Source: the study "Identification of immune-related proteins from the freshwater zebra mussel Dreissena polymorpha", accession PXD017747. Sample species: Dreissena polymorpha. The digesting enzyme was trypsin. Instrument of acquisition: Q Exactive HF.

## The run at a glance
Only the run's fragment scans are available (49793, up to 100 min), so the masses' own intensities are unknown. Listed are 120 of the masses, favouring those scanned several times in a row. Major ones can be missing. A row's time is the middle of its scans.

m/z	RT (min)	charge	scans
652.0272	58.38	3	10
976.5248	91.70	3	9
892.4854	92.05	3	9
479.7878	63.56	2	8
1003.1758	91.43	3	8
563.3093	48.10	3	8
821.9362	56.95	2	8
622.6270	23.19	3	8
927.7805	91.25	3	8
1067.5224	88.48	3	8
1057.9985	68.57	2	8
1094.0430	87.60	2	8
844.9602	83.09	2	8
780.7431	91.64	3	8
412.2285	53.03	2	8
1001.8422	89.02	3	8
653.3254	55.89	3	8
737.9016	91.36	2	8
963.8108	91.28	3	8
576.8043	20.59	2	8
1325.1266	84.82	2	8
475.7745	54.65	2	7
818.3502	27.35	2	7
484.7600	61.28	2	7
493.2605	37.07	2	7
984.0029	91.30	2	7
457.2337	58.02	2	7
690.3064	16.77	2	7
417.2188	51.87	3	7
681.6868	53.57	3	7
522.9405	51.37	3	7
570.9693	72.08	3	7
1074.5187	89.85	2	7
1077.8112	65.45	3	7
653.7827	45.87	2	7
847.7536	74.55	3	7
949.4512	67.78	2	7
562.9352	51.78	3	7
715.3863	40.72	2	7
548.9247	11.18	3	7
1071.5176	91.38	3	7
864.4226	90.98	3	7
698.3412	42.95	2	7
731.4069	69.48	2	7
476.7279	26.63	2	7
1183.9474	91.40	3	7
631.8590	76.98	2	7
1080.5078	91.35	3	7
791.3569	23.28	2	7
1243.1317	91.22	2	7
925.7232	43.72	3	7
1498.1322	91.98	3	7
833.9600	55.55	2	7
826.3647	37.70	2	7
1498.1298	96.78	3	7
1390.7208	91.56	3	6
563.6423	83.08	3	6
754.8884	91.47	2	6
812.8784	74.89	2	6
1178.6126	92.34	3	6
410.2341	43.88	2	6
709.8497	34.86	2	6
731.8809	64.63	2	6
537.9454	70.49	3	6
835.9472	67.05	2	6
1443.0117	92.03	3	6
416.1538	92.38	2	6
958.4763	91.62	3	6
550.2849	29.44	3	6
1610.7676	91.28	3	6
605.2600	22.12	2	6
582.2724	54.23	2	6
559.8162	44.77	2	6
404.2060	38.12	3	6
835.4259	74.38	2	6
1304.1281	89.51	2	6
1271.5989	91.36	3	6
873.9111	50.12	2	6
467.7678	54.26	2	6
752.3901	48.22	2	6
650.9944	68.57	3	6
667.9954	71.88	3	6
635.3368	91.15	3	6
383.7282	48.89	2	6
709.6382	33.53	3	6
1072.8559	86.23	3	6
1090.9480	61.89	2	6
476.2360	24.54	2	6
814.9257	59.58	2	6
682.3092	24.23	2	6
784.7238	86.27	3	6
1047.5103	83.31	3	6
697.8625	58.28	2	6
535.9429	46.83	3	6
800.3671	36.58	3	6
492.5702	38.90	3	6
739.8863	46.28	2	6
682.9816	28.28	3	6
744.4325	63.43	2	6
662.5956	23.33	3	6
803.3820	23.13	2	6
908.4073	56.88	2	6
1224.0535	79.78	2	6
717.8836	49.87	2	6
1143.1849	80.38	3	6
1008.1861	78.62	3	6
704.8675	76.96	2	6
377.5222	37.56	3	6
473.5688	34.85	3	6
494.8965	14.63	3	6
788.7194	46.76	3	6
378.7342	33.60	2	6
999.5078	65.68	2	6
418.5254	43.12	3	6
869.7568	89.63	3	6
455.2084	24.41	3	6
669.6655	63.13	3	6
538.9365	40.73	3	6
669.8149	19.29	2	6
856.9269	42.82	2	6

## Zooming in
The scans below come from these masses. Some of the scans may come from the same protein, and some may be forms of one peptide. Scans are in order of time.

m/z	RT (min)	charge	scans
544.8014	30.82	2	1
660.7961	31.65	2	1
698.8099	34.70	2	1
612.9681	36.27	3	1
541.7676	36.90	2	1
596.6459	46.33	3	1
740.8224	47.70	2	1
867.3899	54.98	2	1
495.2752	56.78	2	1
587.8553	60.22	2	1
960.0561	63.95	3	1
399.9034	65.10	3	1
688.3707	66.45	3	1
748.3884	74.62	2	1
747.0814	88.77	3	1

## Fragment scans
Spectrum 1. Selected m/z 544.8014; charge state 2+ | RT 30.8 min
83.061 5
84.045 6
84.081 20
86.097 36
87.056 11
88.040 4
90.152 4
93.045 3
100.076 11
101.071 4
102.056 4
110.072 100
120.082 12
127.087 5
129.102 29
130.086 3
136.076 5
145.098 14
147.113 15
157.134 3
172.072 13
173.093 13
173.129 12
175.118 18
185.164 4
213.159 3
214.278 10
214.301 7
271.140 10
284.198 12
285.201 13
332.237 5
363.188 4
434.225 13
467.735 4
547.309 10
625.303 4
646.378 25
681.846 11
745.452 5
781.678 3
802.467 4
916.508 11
Top candidate: ATNGVVLASEK
Assignment confidence: 0.99
Protein: Proteasome subunit alpha type (DPMN_075789, A0A9D3YL62)
Fragment ions:
147.113	y(1)
363.188	y(3)
434.225	y(4)
547.309	y(5)
646.378	y(6)
745.452	y(7)
802.467	y(8)
916.508	y(9)
173.093	b(2)
129.102	y(1)-18
130.086	y(1)-17
145.098	a(2)
271.140	int(NGV)
284.198	int(VLA)
84.045	imm. E-18
84.081	imm. K-17
86.097	imm. L/I
87.056	imm. N
102.056	imm. E

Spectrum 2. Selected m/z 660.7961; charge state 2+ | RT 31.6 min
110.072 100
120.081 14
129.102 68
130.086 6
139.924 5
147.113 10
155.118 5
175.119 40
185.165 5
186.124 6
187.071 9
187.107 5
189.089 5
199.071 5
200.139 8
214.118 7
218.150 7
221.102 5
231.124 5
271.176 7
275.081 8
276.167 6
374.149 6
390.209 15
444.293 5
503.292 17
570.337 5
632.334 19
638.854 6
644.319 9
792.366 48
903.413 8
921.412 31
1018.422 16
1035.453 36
Top candidate: ADVNEC[+57.0215]ELNTR
Assignment confidence: 0.99
Protein: Delta-like protein (DPMN_004270, A0A9D4MQ15)
Fragment ions:
175.119	y(1)
276.167	y(2)
390.209	y(3)
503.292	y(4)
632.334	y(5)
792.366	y(6)
921.412	y(7)
1035.453	y(8)
187.071	b(2)
1018.422	y(8)-17
186.124	int(VN-28)
214.118	int(VN)

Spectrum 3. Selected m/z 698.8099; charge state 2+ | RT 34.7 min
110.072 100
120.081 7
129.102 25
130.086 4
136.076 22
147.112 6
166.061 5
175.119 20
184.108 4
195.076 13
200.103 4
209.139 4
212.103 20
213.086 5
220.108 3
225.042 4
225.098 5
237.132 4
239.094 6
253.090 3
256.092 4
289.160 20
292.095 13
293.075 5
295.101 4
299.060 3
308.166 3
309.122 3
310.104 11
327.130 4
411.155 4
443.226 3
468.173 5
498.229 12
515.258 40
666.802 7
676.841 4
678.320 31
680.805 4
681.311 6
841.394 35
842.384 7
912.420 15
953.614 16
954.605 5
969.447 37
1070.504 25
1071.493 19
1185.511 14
Top candidate: NPDTGAYYPENR
Assignment confidence: 0.99
Protein: Uncharacterized protein (DPMN_045246, A0A9D4HZQ6)
Fragment ions:
175.119	y(1)
289.160	y(2)
515.258	y(4)
678.320	y(5)
841.394	y(6)
912.420	y(7)
969.447	y(8)
1070.504	y(9)
1185.511	y(10)
212.103	b(2)
327.130	b(3)
498.229	y(4)-17
195.076	b(2)-17
309.122	b(3)-18
310.104	b(3)-17
411.155	b(4)-17
468.173	b(5)-17
184.108	a(2)
213.086	int(PD)
136.076	imm. Y

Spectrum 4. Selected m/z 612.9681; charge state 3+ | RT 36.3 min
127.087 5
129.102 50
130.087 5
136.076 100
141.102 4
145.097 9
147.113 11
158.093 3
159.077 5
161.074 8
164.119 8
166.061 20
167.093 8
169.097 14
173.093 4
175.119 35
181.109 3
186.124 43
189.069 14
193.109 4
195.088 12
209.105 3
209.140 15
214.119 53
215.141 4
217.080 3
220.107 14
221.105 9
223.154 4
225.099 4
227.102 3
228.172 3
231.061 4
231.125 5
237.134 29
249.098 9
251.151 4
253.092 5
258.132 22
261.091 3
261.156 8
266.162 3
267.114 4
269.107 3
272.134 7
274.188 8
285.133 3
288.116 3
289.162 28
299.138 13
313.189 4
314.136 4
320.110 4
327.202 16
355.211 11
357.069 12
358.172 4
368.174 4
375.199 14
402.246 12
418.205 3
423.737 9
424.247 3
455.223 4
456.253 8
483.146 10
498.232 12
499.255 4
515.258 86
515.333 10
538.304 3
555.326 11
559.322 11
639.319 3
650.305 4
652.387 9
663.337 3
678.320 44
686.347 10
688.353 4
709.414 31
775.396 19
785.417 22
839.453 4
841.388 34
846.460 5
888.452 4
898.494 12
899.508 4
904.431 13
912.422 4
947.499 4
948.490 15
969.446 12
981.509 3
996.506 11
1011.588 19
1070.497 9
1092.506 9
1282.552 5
Relative to scan 3, this peptide measures about 440.28 Da heavier. Recurring here: scan 3's y(1), y(2), y(4), y(5), y(6), y(7), y(8) and y(9). Moved by the same mass: that scan's b(2) to 652.387 (b(6) here).
Top candidate: VNVKNPDTGAYYPENR
Assignment confidence: 0.99
Protein: Uncharacterized protein (DPMN_045246, A0A9D4HZQ6)
Fragment ions:
175.119	y(1)
289.162	y(2)
418.205	y(3)
515.258	y(4)
258.132	y(4)^2+
678.320	y(5)
841.388	y(6)
912.422	y(7)
969.446	y(8)
1070.497	y(9)
214.119	b(2)
313.189	b(3)
555.326	b(5)
652.387	b(6)
996.506	b(10)
158.093	y(1)-17
272.134	y(2)-17
498.232	y(4)-17
538.304	b(5)-17
375.199	b(7)-18^2+
186.124	a(2)
159.077	int(TG)
217.080	int(DT)
227.102	int(PE)
228.172	int(VK)
314.136	int(PDT)
455.223	int(KNPD)
136.076	imm. Y

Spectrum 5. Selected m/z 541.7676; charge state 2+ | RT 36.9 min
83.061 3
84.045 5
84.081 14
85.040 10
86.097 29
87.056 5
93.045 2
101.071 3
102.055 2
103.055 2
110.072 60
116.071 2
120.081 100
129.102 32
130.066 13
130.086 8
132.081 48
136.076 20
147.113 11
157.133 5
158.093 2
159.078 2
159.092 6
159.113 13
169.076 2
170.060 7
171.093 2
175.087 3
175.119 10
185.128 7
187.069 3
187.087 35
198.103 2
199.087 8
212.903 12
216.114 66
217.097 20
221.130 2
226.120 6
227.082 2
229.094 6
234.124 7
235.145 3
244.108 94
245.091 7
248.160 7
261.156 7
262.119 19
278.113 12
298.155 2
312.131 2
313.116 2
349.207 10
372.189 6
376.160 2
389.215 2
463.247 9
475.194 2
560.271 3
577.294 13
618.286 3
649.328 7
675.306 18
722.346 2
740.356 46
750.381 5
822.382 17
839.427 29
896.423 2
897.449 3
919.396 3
Top candidate: GWVYNNTTK
Assignment confidence: 0.99
Protein: Uncharacterized protein (DPMN_012306, A0A9D4N6S4)
Fragment ions:
147.113	y(1)
248.160	y(2)
349.207	y(3)
463.247	y(4)
577.294	y(5)
740.356	y(6)
839.427	y(7)
244.108	b(2)
129.102	y(1)-18
130.086	y(1)-17
560.271	y(5)-17
722.346	y(6)-18
919.396	b(8)-17
216.114	a(2)
84.081	imm. K-17
87.056	imm. N
136.076	imm. Y
159.092	imm. W

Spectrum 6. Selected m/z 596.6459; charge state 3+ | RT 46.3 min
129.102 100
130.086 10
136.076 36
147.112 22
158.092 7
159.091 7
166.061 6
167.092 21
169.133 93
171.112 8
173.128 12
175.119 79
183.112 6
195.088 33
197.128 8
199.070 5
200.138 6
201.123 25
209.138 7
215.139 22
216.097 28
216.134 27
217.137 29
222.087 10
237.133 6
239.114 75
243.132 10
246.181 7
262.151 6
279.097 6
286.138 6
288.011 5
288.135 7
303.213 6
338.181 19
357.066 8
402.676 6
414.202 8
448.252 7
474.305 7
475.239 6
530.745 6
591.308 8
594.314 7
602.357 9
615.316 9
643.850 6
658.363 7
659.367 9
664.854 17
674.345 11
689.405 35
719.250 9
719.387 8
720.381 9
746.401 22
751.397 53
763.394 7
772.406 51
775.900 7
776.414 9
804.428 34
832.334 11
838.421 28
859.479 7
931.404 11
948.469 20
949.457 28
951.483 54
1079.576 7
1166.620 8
Top candidate: unidentified

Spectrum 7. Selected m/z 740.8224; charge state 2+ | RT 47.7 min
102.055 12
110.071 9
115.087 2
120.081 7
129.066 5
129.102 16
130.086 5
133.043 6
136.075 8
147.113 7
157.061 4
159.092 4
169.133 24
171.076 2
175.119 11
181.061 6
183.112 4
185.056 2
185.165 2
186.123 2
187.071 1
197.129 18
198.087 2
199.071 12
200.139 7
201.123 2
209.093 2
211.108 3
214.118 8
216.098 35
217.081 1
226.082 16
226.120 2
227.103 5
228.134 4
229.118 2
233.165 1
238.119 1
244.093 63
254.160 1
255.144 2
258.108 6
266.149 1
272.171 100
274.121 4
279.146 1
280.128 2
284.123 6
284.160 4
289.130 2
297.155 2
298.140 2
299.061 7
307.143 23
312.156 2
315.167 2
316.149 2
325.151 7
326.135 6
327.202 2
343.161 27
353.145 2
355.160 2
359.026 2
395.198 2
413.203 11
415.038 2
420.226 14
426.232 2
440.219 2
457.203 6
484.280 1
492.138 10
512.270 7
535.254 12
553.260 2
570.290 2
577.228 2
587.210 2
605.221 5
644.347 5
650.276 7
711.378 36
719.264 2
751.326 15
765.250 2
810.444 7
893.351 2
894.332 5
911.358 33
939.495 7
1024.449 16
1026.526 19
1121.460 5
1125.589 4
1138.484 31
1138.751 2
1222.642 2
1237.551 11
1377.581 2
Top candidate: NEVNIC[+57.0215]TDDLC[+57.0215]K
Assignment confidence: 0.99
Protein: Uncharacterized protein (DPMN_045246, A0A9D4HZQ6)
Fragment ions:
147.113	y(1)
307.143	y(2)
420.226	y(3)
535.254	y(4)
650.276	y(5)
751.326	y(6)
911.358	y(7)
1024.449	y(8)
1138.484	y(9)
1237.551	y(10)
244.093	b(2)
343.161	b(3)
457.203	b(4)
570.290	b(5)
129.102	y(1)-18
130.086	y(1)-17
289.130	y(2)-18
893.351	y(7)-18
894.332	y(7)-17
1121.460	y(9)-17
226.082	b(2)-18
325.151	b(3)-18
326.135	b(3)-17
553.260	b(5)-17
216.098	a(2)
315.167	a(3)
186.123	int(VN-28)
199.071	int(TD-18)
200.139	int(NI-28)
201.123	int(EV-28)
211.108	int(EV-18)
214.118	int(VN)
217.081	int(TD)
228.134	int(NI)
229.118	int(EV)
274.121	int(IC[+57.0215])
327.202	int(VNI)
492.138	int(C[+57.0215]TDD)
102.055	imm. E
133.043	imm. C(cam)

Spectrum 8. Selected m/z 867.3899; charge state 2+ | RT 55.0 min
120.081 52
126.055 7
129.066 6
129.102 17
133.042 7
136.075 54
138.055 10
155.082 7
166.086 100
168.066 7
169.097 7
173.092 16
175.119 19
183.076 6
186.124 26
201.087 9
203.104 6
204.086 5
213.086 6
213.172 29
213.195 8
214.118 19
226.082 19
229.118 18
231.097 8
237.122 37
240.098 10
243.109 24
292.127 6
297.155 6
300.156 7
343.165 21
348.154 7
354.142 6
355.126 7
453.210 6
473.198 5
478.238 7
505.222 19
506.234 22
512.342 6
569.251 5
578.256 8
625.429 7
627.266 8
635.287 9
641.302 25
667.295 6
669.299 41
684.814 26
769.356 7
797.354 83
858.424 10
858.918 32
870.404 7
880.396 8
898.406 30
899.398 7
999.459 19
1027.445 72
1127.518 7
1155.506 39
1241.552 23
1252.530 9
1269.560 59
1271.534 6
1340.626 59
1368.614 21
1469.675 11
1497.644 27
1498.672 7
Top candidate: ARDYYQTEQNVEAF
Assignment confidence: 0.99
Protein: Alpha-macroglobulin receptor-binding domain-containing protein (DPMN_178359, A0A9D4EEW2)
Fragment ions:
166.086	y(1)
237.122	y(2)
506.234	b(4)
669.299	b(5)
797.354	b(6)
898.406	b(7)
1027.445	b(8)
1155.506	b(9)
578.256	b(9)^2+
1269.560	b(10)
635.287	b(10)^2+
1368.614	b(11)
684.814	b(11)^2+
1497.644	b(12)
348.154	y(3)-18
880.396	b(7)-18
505.222	b(8)-18^2+
569.251	b(9)-18^2+
1252.530	b(10)-17
478.238	a(4)
641.302	a(5)
769.356	a(6)
870.404	a(7)
1241.552	a(10)
1340.626	a(11)
173.092	int(EA-28)
183.076	int(EA-18)
186.124	int(NV-28)
201.087	int(EA)
203.104	int(TE-28)
213.086	int(TE-18)
214.118	int(NV)
229.118	int(VE)
231.097	int(TE)
243.109	int(QN)
292.127	int(YQ)
300.156	int(VEA)
473.198	int(TEQN)
120.081	imm. F
136.075	imm. Y

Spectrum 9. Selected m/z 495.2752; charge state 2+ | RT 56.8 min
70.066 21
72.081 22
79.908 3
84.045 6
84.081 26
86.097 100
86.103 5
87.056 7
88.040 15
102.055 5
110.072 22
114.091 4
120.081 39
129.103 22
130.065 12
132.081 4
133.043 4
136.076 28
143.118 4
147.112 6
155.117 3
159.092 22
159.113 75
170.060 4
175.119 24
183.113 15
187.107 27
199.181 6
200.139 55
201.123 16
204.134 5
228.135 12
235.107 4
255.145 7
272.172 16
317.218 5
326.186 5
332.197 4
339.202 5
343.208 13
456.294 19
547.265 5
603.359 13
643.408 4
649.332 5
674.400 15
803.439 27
Top candidate: SVEAFLAPR
Assignment confidence: 0.99
Protein: Receptor ligand binding region domain-containing protein (DPMN_012921, A0A9D4N6P7)
Fragment ions:
175.119	y(1)
272.172	y(2)
343.208	y(3)
456.294	y(4)
603.359	y(5)
674.400	y(6)
803.439	y(7)
187.107	b(2)
255.145	y(2)-17
326.186	y(3)-17
159.113	a(2)
332.197	int(AFL)
70.066	imm. P
72.081	imm. V
84.045	imm. E-18
86.097	imm. L/I
102.055	imm. E
120.081	imm. F

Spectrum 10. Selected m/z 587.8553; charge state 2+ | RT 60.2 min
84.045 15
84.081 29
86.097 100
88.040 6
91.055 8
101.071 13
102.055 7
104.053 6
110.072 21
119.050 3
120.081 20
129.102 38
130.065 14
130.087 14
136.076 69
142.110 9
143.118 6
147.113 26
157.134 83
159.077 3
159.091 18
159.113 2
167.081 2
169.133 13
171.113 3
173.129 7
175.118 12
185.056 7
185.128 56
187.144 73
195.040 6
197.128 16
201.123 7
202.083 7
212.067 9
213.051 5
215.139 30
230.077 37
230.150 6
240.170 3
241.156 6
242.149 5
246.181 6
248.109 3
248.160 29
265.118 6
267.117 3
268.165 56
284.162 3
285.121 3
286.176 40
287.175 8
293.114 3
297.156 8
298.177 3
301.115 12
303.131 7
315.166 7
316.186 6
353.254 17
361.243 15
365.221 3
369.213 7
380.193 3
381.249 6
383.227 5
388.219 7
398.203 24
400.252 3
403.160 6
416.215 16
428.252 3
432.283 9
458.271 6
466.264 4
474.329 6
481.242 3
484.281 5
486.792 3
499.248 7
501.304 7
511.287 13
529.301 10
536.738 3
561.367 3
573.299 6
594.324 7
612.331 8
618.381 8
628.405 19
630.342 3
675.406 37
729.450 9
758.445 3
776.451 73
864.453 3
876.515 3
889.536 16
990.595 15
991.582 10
Top candidate: ALTITGGSLITK
Assignment confidence: 0.99
Protein: Alpha-macroglobulin receptor-binding domain-containing protein (DPMN_178359, A0A9D4EEW2)
Fragment ions:
147.113	y(1)
248.160	y(2)
361.243	y(3)
474.329	y(4)
618.381	y(6)
675.406	y(7)
776.451	y(8)
889.536	y(9)
185.128	b(2)
286.176	b(3)
129.102	y(1)-18
130.087	y(1)-17
230.150	y(2)-18
758.445	y(8)-18
486.792	y(10)-18^2+
268.165	b(3)-18
381.249	b(4)-18
157.134	a(2)
159.077	int(TG)
173.129	int(SL-28)
187.144	int(LT-28)
197.128	int(LT-18)
201.123	int(SL)
202.083	int(GGS)
215.139	int(LT)
298.177	int(TIT-18)
303.131	int(TGGS)
315.166	int(GGSL)
316.186	int(TIT)
84.081	imm. K-17
86.097	imm. L/I

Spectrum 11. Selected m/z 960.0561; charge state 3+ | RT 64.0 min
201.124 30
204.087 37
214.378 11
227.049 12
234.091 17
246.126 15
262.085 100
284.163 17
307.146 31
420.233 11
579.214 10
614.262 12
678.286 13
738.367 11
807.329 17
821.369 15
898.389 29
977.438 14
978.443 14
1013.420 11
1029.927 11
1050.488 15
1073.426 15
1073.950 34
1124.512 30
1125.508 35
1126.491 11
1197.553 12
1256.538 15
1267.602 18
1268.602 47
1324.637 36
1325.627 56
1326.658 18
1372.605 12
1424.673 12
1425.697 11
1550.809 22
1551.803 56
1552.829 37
Top candidate: TC[+57.0215]IDGWSGDQC[+57.0215]NIDKDDC[+57.0215]FGNLC[+57.0215]K
Assignment confidence: 0.90
Protein: Delta-like protein (DPMN_004270, A0A9D4MQ15)
Fragment ions:
307.146	y(2)
420.233	y(3)
738.367	y(6)
898.389	y(7)
1013.420	y(8)
1256.538	y(10)
1029.927	y(17)^2+
1073.426	y(18)^2+
262.085	b(2)
234.091	a(2)

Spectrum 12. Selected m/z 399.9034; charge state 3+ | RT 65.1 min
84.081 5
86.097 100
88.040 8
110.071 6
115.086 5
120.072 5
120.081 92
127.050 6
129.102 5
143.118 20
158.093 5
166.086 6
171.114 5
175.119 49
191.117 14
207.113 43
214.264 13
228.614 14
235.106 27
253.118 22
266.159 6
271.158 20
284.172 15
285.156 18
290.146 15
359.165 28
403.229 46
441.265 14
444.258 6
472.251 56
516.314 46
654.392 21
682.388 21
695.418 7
Top candidate: DSRLPLLLDR
Assignment confidence: 0.99
Protein: Cytosolic purine 5'-nucleotidase (DPMN_164379, A0A9D4IW24)
Fragment ions:
175.119	y(1)
290.146	y(2)
403.229	y(3)
516.314	y(4)
359.165	b(3)
472.251	b(4)
285.156	b(5)^2+
682.388	b(6)
158.093	y(1)-17
88.040	a(1)
444.258	a(4)
654.392	a(6)
86.097	imm. L/I

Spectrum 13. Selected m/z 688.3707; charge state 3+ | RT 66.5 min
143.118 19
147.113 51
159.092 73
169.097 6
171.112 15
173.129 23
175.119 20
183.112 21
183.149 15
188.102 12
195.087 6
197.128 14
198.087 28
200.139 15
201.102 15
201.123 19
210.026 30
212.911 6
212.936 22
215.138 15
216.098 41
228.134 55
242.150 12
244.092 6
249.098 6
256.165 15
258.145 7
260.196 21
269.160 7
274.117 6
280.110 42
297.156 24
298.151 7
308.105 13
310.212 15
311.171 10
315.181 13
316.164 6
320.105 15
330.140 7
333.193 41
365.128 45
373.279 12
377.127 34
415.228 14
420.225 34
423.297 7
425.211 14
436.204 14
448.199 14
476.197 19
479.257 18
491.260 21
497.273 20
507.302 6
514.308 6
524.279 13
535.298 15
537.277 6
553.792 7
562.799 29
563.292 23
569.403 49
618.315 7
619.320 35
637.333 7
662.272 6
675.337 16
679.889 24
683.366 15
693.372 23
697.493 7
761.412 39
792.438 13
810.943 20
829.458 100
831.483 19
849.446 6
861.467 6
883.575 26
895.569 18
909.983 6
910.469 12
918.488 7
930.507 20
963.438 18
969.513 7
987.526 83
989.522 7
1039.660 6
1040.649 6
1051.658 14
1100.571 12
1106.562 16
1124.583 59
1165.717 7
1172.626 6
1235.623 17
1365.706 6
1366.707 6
Top candidate: GGINTVGVLQHGTPLGAASWK
Assignment confidence: 0.99
Protein: Uncharacterized protein (DPMN_045246, A0A9D4HZQ6)
Fragment ions:
147.113	y(1)
333.193	y(2)
420.225	y(3)
491.260	y(4)
619.320	y(6)
829.458	y(8)
415.228	y(8)^2+
930.507	y(9)
987.526	y(10)
1124.583	y(11)
562.799	y(11)^2+
683.366	y(13)^2+
761.412	y(15)^2+
810.943	y(16)^2+
861.467	y(17)^2+
918.488	y(18)^2+
228.134	b(3)
315.181	y(2)-18
316.164	y(2)-17
969.513	y(10)-18
1106.562	y(11)-18
553.792	y(11)-18^2+
1235.623	y(12)-17
618.315	y(12)-17^2+
909.983	y(18)-17^2+
425.211	b(5)-18
524.279	b(6)-18
200.139	a(3)
143.118	int(GI-28)
171.112	int(GI)
173.129	int(TV-28)
183.112	int(TV-18)
188.102	int(NT-28)
195.087	int(HG)
198.087	int(NT-18)
201.123	int(TV)
216.098	int(NT)
242.150	int(LQ)
256.165	int(VGV)
258.145	int(TVG)
274.117	int(SW)
497.273	int(PLGAAS)
159.092	imm. W

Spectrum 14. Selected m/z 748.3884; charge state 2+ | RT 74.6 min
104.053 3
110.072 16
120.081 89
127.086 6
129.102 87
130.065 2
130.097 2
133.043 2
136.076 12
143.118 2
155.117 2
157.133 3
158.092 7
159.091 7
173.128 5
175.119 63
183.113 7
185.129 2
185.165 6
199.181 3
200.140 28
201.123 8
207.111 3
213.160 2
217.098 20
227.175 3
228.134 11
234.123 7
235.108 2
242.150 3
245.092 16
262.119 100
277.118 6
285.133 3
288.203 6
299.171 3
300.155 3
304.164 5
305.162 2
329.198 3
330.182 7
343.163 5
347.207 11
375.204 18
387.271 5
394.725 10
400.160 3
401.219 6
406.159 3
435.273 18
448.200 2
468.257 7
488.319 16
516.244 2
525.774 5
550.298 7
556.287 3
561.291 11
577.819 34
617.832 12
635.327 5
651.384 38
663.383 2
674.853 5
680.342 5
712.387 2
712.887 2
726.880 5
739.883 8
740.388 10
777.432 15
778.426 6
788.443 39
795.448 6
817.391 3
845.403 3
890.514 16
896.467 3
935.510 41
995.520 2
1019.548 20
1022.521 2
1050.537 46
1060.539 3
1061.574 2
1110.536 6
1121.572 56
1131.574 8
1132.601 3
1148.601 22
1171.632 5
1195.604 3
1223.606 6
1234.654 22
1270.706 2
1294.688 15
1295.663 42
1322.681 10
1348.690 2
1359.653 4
Top candidate: FNLADFHYTVLR
Assignment confidence: 0.99
Protein: Uncharacterized protein (DPMN_012306, A0A9D4N6S4)
Fragment ions:
175.119	y(1)
288.203	y(2)
387.271	y(3)
488.319	y(4)
651.384	y(5)
788.443	y(6)
394.725	y(6)^2+
935.510	y(7)
468.257	y(7)^2+
1050.537	y(8)
525.774	y(8)^2+
1121.572	y(9)
561.291	y(9)^2+
1234.654	y(10)
617.832	y(10)^2+
1348.690	y(11)
674.853	y(11)^2+
262.119	b(2)
375.204	b(3)
845.403	b(7)
158.092	y(1)-17
245.092	b(2)-17
234.123	a(2)
347.207	a(3)
739.883	prec-17^2+
157.133	int(LA-28)
173.128	int(TV-28)
183.113	int(TV-18)
185.129	int(LA)
185.165	int(VL-28)
200.140	int(NL-28)
201.123	int(TV)
213.160	int(VL)
228.134	int(NL)
285.133	int(FH)
299.171	int(NLA)
300.155	int(LAD)
400.160	int(DFH)
448.200	int(FHY)
110.072	imm. H
120.081	imm. F
136.076	imm. Y
740.388	prec-17^2+ iso1

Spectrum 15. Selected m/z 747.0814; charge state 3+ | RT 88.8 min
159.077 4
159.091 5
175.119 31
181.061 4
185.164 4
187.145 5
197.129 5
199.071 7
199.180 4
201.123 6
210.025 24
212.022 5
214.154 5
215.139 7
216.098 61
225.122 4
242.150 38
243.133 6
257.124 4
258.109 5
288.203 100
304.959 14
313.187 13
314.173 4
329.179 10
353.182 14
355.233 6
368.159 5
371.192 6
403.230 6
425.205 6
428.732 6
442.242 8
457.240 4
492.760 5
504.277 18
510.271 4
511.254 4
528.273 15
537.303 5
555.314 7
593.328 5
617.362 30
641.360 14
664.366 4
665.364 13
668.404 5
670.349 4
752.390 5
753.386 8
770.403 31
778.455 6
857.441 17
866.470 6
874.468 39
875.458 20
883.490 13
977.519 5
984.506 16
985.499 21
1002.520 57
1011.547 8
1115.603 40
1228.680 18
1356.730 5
Top candidate: SQLQALEIQLLQQELTDLR
Assignment confidence: 0.99
Protein: Uncharacterized protein (DPMN_104996, A0A9D4K1J1)
Fragment ions:
175.119	y(1)
288.203	y(2)
403.230	y(3)
504.277	y(4)
617.362	y(5)
874.468	y(7)
1002.520	y(8)
1115.603	y(9)
1228.680	y(10)
216.098	b(2)
329.179	b(3)
457.240	b(4)
528.273	b(5)
641.360	b(6)
770.403	b(7)
883.490	b(8)
1011.547	b(9)
857.441	y(7)-17
428.732	y(7)-18^2+
984.506	y(8)-18
985.499	y(8)-17
492.760	y(8)-18^2+
199.071	b(2)-17
510.271	b(5)-18
511.254	b(5)-17
752.390	b(7)-18
187.145	int(LT-28)
197.129	int(LT-18)
214.154	int(QL-28)
215.139	int(LT)
225.122	int(LE-18)
242.150	int(QL)
243.133	int(LE)
257.124	int(QQ)
258.109	int(QE)
313.187	int(LQA)
314.173	int(ALE)
353.182	int(EIQ-18)
355.233	int(IQL)
371.192	int(EIQ)

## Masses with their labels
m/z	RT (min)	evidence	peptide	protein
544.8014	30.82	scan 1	ATNGVVLASEK	Proteasome subunit alpha type (A0A9D3YL62)
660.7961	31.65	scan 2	ADVNEC[+57.0215]ELNTR	Delta-like protein (A0A9D4MQ15)
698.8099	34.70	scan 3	NPDTGAYYPENR	Uncharacterized protein (A0A9D4HZQ6)
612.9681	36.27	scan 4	VNVKNPDTGAYYPENR	Uncharacterized protein (A0A9D4HZQ6)
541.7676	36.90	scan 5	GWVYNNTTK	Uncharacterized protein (A0A9D4N6S4)
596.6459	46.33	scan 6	unassigned	-
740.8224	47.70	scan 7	NEVNIC[+57.0215]TDDLC[+57.0215]K	Uncharacterized protein (A0A9D4HZQ6)
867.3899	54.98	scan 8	ARDYYQTEQNVEAF	Alpha-macroglobulin receptor-binding domain-containing protein (A0A9D4EEW2)
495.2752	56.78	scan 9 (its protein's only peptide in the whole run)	SVEAFLAPR	Receptor ligand binding region domain-containing protein (A0A9D4N6P7) (rests on one peptide)
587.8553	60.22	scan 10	ALTITGGSLITK	Alpha-macroglobulin receptor-binding domain-containing protein (A0A9D4EEW2)
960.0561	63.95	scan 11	TC[+57.0215]IDGWSGDQC[+57.0215]NIDKDDC[+57.0215]FGNLC[+57.0215]K	Delta-like protein (A0A9D4MQ15)
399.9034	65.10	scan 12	DSRLPLLLDR	Cytosolic purine 5'-nucleotidase (A0A9D4IW24)
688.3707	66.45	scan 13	GGINTVGVLQHGTPLGAASWK	Uncharacterized protein (A0A9D4HZQ6)
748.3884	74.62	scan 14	FNLADFHYTVLR	Uncharacterized protein (A0A9D4N6S4)
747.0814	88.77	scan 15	SQLQALEIQLLQQELTDLR	Uncharacterized protein (A0A9D4K1J1)

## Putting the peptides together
- Scans 2 and 11: 2 peptides of Delta-like protein (DPMN_004270, A0A9D4MQ15). These scans cover residues 133-156 and 413-423 of its 2296 residues.
- Scans 3, 4, 7 and 13: 4 peptides of Uncharacterized protein (DPMN_045246, A0A9D4HZQ6). These scans cover residues 32-43, 115-130 and 225-245 of its 247 residues.
- Scans 5 and 14: 2 peptides of Uncharacterized protein (DPMN_012306, A0A9D4N6S4). These scans cover residues 149-160 and 256-264 of its 291 residues.
- Scans 8 and 10: 2 peptides of Alpha-macroglobulin receptor-binding domain-containing protein (DPMN_178359, A0A9D4EEW2). These scans cover residues 208-219 and 318-331 of its 378 residues.